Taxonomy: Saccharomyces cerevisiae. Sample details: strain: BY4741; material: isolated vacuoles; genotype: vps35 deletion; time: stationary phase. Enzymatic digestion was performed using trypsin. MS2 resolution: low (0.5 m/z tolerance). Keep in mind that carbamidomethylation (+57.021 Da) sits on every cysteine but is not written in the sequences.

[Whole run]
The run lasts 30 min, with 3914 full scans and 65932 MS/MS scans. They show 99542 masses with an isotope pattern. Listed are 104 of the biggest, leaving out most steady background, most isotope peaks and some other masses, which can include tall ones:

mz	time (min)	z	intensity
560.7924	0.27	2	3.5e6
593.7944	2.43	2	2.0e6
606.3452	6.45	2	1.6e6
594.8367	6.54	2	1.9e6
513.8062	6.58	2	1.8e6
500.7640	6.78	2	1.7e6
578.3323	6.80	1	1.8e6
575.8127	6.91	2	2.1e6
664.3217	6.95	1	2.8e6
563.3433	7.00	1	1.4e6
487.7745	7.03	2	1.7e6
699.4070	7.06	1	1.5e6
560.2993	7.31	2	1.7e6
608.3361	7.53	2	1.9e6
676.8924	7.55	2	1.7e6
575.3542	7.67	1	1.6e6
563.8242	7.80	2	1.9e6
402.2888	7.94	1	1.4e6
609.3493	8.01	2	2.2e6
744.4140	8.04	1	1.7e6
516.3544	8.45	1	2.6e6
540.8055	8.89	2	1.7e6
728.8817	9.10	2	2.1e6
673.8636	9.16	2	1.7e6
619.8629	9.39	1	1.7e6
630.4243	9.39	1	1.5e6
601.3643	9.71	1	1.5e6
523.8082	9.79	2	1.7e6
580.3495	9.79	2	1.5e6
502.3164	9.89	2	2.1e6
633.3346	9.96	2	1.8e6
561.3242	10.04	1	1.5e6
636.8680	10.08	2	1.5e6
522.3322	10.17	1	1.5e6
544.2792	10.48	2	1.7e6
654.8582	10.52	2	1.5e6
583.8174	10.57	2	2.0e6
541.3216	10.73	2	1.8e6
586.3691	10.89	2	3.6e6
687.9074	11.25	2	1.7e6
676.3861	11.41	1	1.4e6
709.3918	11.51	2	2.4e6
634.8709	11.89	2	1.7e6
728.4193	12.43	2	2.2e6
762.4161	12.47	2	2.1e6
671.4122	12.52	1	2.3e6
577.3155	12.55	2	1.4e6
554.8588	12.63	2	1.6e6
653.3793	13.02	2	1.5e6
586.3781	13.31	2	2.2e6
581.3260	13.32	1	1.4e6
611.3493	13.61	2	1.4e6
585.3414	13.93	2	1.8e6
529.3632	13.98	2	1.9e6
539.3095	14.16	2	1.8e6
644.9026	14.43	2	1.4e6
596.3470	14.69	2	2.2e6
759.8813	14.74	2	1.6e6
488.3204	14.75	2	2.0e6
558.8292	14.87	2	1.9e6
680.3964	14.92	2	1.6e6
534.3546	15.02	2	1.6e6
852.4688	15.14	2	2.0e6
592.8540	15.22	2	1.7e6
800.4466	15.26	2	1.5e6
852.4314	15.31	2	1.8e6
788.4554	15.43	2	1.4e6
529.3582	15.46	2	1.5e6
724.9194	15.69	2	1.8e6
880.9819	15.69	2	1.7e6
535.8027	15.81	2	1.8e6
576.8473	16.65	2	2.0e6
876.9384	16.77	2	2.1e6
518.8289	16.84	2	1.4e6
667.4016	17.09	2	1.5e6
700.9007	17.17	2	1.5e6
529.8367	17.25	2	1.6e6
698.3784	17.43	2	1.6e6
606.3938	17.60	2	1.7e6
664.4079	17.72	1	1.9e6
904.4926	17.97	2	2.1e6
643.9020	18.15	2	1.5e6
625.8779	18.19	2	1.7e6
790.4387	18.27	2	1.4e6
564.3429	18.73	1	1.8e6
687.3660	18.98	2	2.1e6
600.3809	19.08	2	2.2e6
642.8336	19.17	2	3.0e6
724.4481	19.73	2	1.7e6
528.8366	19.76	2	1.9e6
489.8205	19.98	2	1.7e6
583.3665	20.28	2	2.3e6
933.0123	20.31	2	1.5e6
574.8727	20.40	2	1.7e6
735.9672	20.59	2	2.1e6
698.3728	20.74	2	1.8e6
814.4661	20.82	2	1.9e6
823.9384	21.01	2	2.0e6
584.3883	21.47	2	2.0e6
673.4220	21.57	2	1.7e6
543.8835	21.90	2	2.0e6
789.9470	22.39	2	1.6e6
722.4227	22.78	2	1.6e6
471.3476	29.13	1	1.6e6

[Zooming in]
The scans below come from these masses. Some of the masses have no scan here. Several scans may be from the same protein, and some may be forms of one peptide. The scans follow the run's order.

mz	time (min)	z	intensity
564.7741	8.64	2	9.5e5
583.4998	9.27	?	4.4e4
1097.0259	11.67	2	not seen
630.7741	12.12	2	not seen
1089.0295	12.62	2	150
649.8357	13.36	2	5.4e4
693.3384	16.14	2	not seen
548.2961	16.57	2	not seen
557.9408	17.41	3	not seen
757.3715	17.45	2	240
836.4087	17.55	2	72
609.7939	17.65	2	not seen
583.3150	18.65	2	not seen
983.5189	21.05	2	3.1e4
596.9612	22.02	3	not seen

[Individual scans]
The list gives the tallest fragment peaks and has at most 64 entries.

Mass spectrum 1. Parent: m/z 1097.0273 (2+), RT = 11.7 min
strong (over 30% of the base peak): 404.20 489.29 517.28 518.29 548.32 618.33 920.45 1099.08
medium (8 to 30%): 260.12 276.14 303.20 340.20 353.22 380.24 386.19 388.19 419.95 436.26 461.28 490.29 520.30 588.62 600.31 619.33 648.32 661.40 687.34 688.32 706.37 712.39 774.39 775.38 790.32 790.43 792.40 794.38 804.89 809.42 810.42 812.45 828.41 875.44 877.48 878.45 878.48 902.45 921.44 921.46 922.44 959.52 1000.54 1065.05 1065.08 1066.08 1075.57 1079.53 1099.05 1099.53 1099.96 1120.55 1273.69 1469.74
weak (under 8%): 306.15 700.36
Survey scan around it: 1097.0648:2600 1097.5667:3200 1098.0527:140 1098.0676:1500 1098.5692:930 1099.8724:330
Candidate sequences:
1) M[+15.9949]QQITSSQPTPTSELSSAQR - 99%
Protein: Protein SYG1 (SYG1, P40528)
Labelled peaks:
* 303.20 = y2
* 461.28 = y4
* 548.32 = y5
* 661.40 = y6
* 790.43 = y7
* 877.48 = y8
* 1075.57 = y10
* 1273.69 = y12
* 959.52 = y18(2+)
* 276.14 = b2
* 404.20 = b3
* 517.28 = b4
* 618.33 = b5
* 792.40 = b7
* 920.45 = b8
* 386.19 = b3-H2O
* 600.31 = b5-H2O
* 687.34 = b6-H2O
* 774.39 = b7-H2O
* 902.45 = b8-H2O
* 1000.54 = b9-NH3
* 489.29 = a4
* 518.29 = b4 isotope
* 619.33 = b5 isotope
* 921.44 = b8 isotope

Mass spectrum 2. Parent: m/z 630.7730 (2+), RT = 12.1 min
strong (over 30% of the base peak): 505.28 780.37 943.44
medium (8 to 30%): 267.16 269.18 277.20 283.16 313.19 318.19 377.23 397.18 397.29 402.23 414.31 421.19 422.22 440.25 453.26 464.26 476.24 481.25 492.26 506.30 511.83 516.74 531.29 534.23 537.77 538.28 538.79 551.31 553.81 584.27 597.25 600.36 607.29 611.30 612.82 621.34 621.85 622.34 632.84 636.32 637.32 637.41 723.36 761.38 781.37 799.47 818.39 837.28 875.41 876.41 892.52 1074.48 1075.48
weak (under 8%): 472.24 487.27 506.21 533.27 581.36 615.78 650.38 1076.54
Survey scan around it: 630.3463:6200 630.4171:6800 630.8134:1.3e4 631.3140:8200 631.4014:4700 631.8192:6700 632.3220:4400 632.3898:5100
Candidate sequences:
1) SVMYGSMPCTK - 99%
Protein: Protein SYG1 (SYG1, P40528)
Labelled peaks:
* 505.28 = y4
* 636.32 = y5
* 723.36 = y6
* 780.37 = y7
* 943.44 = y8
* 472.24 = y8(2+)
* 1074.48 = y9
* 537.77 = y9(2+)
* 318.19 = b3
* 481.25 = b4
* 538.28 = b5
* 487.27 = y4-H2O
* 607.29 = b6-H2O
* 453.26 = a4
* 621.85 = precursor-H2O(2+)
* 506.21 = y4 isotope
* 781.37 = y7 isotope
* 1075.48 = y9 isotope

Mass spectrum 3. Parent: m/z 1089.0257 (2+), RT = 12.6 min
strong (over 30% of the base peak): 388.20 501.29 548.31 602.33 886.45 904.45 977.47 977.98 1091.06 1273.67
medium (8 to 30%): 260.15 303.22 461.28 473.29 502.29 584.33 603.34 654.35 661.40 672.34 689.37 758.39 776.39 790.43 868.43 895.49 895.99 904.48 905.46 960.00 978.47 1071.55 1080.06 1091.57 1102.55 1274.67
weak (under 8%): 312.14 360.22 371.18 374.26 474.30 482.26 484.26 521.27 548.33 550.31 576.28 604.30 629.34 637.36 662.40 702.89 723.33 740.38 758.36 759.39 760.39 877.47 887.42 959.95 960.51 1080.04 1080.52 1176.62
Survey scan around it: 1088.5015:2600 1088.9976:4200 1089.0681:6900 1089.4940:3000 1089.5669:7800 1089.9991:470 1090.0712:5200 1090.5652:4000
Against scan 1, the neutral mass is about 16.00 Da lighter. The peaks in common include scan 1's y2, y4, y5, y6, y7, y8 and y12. Shifted by that mass: that scan's b2 to 260.15, b3 to 388.20, b4 to 501.29, b5 to 602.33, b7 to 776.39.
Candidate sequences:
1) MQQITSSQPTPTSELSSAQR - 99%
Protein: Protein SYG1 (SYG1, P40528)
Labelled peaks:
* 303.22 = y2
* 374.26 = y3
* 461.28 = y4
* 548.31 = y5
* 661.40 = y6
* 790.43 = y7
* 877.47 = y8
* 1176.62 = y11
* 1273.67 = y12
* 637.36 = y12(2+)
* 895.49 = y17(2+)
* 260.15 = b2
* 388.20 = b3
* 501.29 = b4
* 602.33 = b5
* 689.37 = b6
* 776.39 = b7
* 904.45 = b8
* 1102.55 = b10
* 960.51 = y9-H2O
* 371.18 = b3-NH3
* 484.26 = b4-NH3
* 584.33 = b5-H2O
* 672.34 = b6-NH3
* 758.39 = b7-H2O
* 886.45 = b8-H2O
* 360.22 = a3
* 473.29 = a4
* 1080.06 = precursor-H2O(2+)
* 502.29 = b4 isotope
* 603.34 = b5 isotope
* 662.40 = y6 isotope
* 1274.67 = y12 isotope

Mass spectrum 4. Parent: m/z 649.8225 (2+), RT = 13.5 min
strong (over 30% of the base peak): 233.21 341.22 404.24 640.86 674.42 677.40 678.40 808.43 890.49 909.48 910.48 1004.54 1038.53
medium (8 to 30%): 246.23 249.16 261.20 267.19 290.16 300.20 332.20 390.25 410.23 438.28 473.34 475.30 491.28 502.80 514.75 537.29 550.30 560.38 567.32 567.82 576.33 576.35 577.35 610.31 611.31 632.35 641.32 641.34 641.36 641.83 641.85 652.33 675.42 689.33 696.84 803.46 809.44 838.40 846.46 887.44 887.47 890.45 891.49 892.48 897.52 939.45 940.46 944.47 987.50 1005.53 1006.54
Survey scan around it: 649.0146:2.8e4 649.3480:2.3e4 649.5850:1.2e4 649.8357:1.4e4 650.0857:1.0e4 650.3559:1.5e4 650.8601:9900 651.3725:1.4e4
Candidate sequences:
1) FLETMTTTQAR - 99%
Protein: Protein SYG1 (SYG1, P40528)
Labelled peaks:
* 246.23 = y2
* 475.30 = y4
* 576.35 = y5
* 677.40 = y6
* 808.43 = y7
* 909.48 = y8
* 1038.53 = y9
* 261.20 = b2
* 390.25 = b3
* 491.28 = b4
* 892.48 = y8-NH3
* 473.34 = b4-H2O
* 233.21 = a2
* 897.52 = a8
* 640.86 = precursor-H2O(2+)
* 678.40 = y6 isotope
* 809.44 = y7 isotope
* 910.48 = y8 isotope

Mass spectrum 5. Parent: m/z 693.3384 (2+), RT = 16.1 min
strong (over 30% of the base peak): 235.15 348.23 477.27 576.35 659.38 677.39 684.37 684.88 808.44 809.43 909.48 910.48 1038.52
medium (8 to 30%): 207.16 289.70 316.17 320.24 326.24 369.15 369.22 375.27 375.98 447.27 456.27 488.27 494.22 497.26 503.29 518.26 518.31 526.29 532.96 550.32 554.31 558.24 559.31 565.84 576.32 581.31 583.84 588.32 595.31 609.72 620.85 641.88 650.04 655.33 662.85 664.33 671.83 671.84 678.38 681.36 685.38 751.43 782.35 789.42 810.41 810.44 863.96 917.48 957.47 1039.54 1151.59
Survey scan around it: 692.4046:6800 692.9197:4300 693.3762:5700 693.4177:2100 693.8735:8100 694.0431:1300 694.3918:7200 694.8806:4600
Against scan 4, this peptide measures about 87.03 Da heavier. Shared peaks include that scan's y5, y6, y7, y8 and y9. Moved by the same mass: scan 4's b2 to 348.23 (b3 here), b3 to 477.27 (b4 here).
Candidate sequences:
1) SFLETMTTTQAR - 99%
Protein: Protein SYG1 (SYG1, P40528)
Labelled peaks:
* 576.35 = y5
* 677.39 = y6
* 808.44 = y7
* 909.48 = y8
* 1038.52 = y9
* 1151.59 = y10
* 650.04 = y11(2+)
* 235.15 = b2
* 348.23 = b3
* 477.27 = b4
* 207.16 = a2
* 320.24 = a3
* 550.32 = a5
* 681.36 = a6
* 684.37 = precursor-H2O(2+)
* 678.38 = y6 isotope
* 809.43 = y7 isotope
* 910.48 = y8 isotope
* 1039.54 = y9 isotope

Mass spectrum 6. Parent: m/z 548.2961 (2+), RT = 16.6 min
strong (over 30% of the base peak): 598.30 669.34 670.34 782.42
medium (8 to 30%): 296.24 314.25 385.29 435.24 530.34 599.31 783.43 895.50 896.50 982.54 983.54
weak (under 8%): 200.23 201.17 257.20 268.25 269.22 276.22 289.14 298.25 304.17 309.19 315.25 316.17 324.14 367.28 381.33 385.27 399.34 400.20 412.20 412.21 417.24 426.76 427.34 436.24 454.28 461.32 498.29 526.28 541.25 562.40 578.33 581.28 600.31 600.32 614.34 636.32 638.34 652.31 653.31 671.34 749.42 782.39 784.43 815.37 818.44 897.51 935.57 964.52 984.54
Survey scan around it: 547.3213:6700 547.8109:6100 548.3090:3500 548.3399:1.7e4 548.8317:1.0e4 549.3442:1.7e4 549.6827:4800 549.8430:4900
Candidate sequences:
1) LSLLAYCQK - 99%
Protein: Protein SYG1 (SYG1, P40528)
Labelled peaks:
* 435.24 = y3
* 598.30 = y4
* 669.34 = y5
* 782.42 = y6
* 895.50 = y7
* 982.54 = y8
* 201.17 = b2
* 314.25 = b3
* 427.34 = b4
* 498.29 = b5
* 257.20 = y2-H2O
* 417.24 = y3-H2O
* 581.28 = y4-NH3
* 652.31 = y5-NH3
* 964.52 = y8-H2O
* 296.24 = b3-H2O
* 399.34 = a4
* 436.24 = y3 isotope
* 599.31 = y4 isotope
* 653.31 = y5-NH3 isotope
* 670.34 = y5 isotope
* 783.43 = y6 isotope
* 896.50 = y7 isotope
* 983.54 = y8 isotope

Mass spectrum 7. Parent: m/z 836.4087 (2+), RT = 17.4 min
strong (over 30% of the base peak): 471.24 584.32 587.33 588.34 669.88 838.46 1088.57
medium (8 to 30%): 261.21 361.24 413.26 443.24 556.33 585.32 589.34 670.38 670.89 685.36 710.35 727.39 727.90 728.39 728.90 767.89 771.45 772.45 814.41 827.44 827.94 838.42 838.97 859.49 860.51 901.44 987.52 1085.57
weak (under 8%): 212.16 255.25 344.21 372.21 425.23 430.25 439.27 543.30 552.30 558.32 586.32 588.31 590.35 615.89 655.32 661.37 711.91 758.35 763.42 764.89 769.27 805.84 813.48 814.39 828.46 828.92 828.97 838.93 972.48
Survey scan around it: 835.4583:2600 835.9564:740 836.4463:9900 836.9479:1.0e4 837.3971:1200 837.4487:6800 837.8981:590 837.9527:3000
Candidate sequences:
1) FADHLTESAIPEWR - 99%
Protein: Protein SYG1 (SYG1, P40528)
Labelled peaks:
* 361.24 = y2
* 587.33 = y4
* 771.45 = y6
* 987.52 = y8
* 1088.57 = y9
* 669.88 = y11(2+)
* 727.39 = y12(2+)
* 471.24 = b4
* 584.32 = b5
* 685.36 = b6
* 814.41 = b7
* 901.44 = b8
* 972.48 = b9
* 1085.57 = b10
* 344.21 = y2-NH3
* 443.24 = a4
* 556.33 = a5
* 827.44 = precursor-H2O(2+)
* 585.32 = b5 isotope
* 588.31 = y4 isotope

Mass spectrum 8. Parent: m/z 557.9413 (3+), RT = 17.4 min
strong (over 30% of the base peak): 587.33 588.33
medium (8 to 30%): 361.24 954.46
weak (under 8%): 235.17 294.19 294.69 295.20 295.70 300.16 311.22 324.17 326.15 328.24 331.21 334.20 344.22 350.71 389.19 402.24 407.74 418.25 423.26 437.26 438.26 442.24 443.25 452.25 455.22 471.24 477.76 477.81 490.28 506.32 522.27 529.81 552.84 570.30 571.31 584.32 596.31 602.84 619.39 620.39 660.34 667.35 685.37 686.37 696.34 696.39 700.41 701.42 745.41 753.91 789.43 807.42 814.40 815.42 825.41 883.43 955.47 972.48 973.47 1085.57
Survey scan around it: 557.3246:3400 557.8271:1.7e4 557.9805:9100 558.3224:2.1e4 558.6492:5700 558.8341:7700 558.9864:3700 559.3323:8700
The same neutral mass as scan 7, at another charge and at about the same time. Recurring here: scan 7's b4, b5, b7, b9, y2 and y4.
Candidate sequences:
1) FADHLTESAIPEWR - 99%
Protein: Protein SYG1 (SYG1, P40528)
Labelled peaks:
* 361.24 = y2
* 490.28 = y3
* 587.33 = y4
* 294.19 = y4(2+)
* 700.41 = y5
* 471.24 = b4
* 584.32 = b5
* 814.40 = b7
* 972.48 = b9
* 344.22 = y2-NH3
* 570.30 = y4-NH3
* 753.91 = y13-H2O(2+)
* 883.43 = b8-H2O
* 442.24 = b8-H2O(2+)
* 954.46 = b9-H2O
* 477.76 = b9-H2O(2+)
* 588.33 = y4 isotope
* 701.42 = y5 isotope
* 955.47 = b9-H2O isotope
* 973.47 = b9 isotope

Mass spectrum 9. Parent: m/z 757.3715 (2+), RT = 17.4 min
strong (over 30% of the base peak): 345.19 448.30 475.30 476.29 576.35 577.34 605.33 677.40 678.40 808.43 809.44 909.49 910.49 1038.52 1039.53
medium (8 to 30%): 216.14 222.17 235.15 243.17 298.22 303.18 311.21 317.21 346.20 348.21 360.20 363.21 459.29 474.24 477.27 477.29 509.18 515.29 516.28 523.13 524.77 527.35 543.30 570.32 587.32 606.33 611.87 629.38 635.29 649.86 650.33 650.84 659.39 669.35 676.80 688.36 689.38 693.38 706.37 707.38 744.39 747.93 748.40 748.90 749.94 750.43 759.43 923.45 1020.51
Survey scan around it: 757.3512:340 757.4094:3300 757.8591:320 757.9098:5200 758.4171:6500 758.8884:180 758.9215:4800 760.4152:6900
Against scan 5, this peptide measures about 128.07 Da heavier. The peaks in common include scan 5's y5, y6, y7, y8, y9 and y11(2+). Moved by the same mass: scan 5's b2 to 363.21 (b4 here), b3 to 476.29 (b5 here), b4 to 605.33 (b6 here).
Candidate sequences:
1) GASFLETMTTTQAR - 99%
Protein: Protein SYG1 (SYG1, P40528)
Labelled peaks:
* 475.30 = y4
* 576.35 = y5
* 677.40 = y6
* 808.43 = y7
* 909.49 = y8
* 1038.52 = y9
* 649.86 = y11(2+)
* 693.38 = y12(2+)
* 216.14 = b3
* 363.21 = b4
* 476.29 = b5
* 605.33 = b6
* 706.37 = b7
* 659.39 = y6-H2O
* 1020.51 = y9-H2O
* 345.19 = b4-H2O
* 587.32 = b6-H2O
* 688.36 = b7-H2O
* 448.30 = a5
* 748.40 = precursor-H2O(2+)
* 477.27 = b5 isotope
* 606.33 = b6 isotope
* 678.40 = y6 isotope
* 809.44 = y7 isotope

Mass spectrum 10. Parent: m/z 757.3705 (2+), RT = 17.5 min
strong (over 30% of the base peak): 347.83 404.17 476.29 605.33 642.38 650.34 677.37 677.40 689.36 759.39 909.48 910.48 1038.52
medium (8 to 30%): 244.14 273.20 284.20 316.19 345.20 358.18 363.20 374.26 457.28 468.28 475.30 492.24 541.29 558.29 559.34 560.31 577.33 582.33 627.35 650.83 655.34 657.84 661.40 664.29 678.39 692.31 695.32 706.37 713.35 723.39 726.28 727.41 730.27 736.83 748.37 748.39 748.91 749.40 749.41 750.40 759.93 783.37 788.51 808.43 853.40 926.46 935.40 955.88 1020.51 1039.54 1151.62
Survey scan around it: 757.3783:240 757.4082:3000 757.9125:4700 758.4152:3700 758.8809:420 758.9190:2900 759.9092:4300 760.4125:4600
The same precursor as scan 9 and at about the same time. Recurring here: that scan's b5, b6, b7, y4, y6, y7, y8 and y9.
Candidate sequences:
1) GASFLETMTTTQAR - 99%
Protein: Protein SYG1 (SYG1, P40528)
Labelled peaks:
* 374.26 = y3
* 475.30 = y4
* 677.40 = y6
* 808.43 = y7
* 909.48 = y8
* 1038.52 = y9
* 1151.62 = y10
* 363.20 = b4
* 476.29 = b5
* 605.33 = b6
* 706.37 = b7
* 457.28 = y4-H2O
* 558.29 = y5-H2O
* 1020.51 = y9-H2O
* 345.20 = b4-H2O
* 577.33 = a6
* 748.39 = precursor-H2O(2+)
* 678.39 = y6 isotope
* 910.48 = y8 isotope

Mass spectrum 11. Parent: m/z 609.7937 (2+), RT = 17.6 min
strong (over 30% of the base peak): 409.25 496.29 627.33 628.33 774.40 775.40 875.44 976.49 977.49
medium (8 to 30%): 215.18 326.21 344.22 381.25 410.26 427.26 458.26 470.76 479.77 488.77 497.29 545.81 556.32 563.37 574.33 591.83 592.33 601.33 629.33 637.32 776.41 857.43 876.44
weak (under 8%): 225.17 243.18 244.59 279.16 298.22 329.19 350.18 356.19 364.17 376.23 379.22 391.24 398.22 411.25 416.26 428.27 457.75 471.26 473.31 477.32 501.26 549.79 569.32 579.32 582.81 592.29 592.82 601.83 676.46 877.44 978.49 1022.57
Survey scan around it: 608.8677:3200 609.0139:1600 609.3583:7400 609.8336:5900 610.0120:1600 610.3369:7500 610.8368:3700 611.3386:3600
Candidate sequences:
1) ELTTFMSYAR - 99%
Protein: Protein SYG1 (SYG1, P40528)
Labelled peaks:
* 409.25 = y3
* 496.29 = y4
* 627.33 = y5
* 774.40 = y6
* 875.44 = y7
* 976.49 = y8
* 488.77 = y8(2+)
* 243.18 = b2
* 344.22 = b3
* 592.33 = b5
* 391.24 = y3-H2O
* 857.43 = y7-H2O
* 479.77 = y8-H2O(2+)
* 225.17 = b2-H2O
* 326.21 = b3-H2O
* 427.26 = b4-H2O
* 574.33 = b5-H2O
* 215.18 = a2
* 410.26 = y3 isotope
* 497.29 = y4 isotope
* 628.33 = y5 isotope
* 775.40 = y6 isotope
* 876.44 = y7 isotope
* 977.49 = y8 isotope

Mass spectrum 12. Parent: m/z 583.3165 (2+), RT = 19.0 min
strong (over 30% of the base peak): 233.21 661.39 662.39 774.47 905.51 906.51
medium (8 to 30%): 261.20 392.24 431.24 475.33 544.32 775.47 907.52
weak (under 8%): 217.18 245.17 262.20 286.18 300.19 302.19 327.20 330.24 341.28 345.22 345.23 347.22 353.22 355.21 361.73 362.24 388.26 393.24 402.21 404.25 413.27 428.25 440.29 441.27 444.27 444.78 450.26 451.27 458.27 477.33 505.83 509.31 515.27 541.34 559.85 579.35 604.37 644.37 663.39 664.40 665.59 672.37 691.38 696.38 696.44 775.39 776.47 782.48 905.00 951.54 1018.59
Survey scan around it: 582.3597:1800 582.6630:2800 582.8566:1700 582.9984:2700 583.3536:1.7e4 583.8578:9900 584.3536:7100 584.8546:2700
Candidate sequences:
1) FIMLGEIQSK - 99%
Protein: Protein SYG1 (SYG1, P40528)
Labelled peaks:
* 362.24 = y3
* 475.33 = y4
* 604.37 = y5
* 661.39 = y6
* 774.47 = y7
* 905.51 = y8
* 1018.59 = y9
* 261.20 = b2
* 392.24 = b3
* 691.38 = b6
* 217.18 = y2-NH3
* 345.23 = y3-NH3
* 458.27 = y4-NH3
* 644.37 = y6-NH3
* 544.32 = b5-H2O
* 233.21 = a2
* 477.33 = a4
* 393.24 = b3 isotope
* 662.39 = y6 isotope
* 775.39 = y7 isotope
* 906.51 = y8 isotope

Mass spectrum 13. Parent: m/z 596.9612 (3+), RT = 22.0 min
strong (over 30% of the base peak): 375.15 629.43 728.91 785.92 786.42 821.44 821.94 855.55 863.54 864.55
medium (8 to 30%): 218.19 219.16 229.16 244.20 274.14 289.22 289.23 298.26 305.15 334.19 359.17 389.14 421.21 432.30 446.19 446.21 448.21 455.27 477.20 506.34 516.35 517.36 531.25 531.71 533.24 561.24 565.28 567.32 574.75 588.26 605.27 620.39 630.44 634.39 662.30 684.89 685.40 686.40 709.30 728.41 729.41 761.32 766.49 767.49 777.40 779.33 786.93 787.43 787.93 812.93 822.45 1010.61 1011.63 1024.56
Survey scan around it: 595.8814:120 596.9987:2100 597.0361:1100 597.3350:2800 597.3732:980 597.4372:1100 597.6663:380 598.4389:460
Candidate sequences:
1) FADSGDWFPHLLNAAK - 99%
Protein: Protein SYG1 (SYG1, P40528)
Labelled peaks:
* 218.19 = y2
* 289.22 = y3
* 516.35 = y5
* 629.43 = y6
* 766.49 = y7
* 863.54 = y8
* 432.30 = y8(2+)
* 1010.61 = y9
* 728.41 = y13(2+)
* 785.92 = y14(2+)
* 821.44 = y15(2+)
* 334.19 = b3
* 421.21 = b4
* 779.33 = b7
* 761.32 = b7-H2O
* 565.28 = a6
* 684.89 = y12(2+) or b12-H2O(2+)
* 630.44 = y6 isotope
* 864.55 = y8 isotope

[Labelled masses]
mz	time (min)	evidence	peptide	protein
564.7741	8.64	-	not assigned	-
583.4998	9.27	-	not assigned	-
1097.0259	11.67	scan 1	M[+15.9949]QQITSSQPTPTSELSSAQR	SYG1
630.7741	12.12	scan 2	SVMYGSMPCTK	SYG1
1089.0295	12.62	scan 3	MQQITSSQPTPTSELSSAQR	SYG1
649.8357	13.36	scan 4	FLETMTTTQAR	SYG1
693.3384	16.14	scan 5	SFLETMTTTQAR	SYG1
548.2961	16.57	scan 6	LSLLAYCQK	SYG1
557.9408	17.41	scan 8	FADHLTESAIPEWR	SYG1
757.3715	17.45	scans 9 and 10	GASFLETMTTTQAR	SYG1
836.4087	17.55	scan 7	FADHLTESAIPEWR	SYG1
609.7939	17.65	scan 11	ELTTFMSYAR	SYG1
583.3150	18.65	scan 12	FIMLGEIQSK	SYG1
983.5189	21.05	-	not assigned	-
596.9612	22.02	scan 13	FADSGDWFPHLLNAAK	SYG1

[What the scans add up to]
- Scans 1, 2, 3, 4, 5, 6, 7, 8, 9, 10, 11, 12 and 13: 10 peptides of Protein SYG1 (SYG1, P40528). These scans cover residues 3-16, 179-189, 196-204, 241-254, 297-306, 326-345, 470-479 and 634-649 of its 902 residues.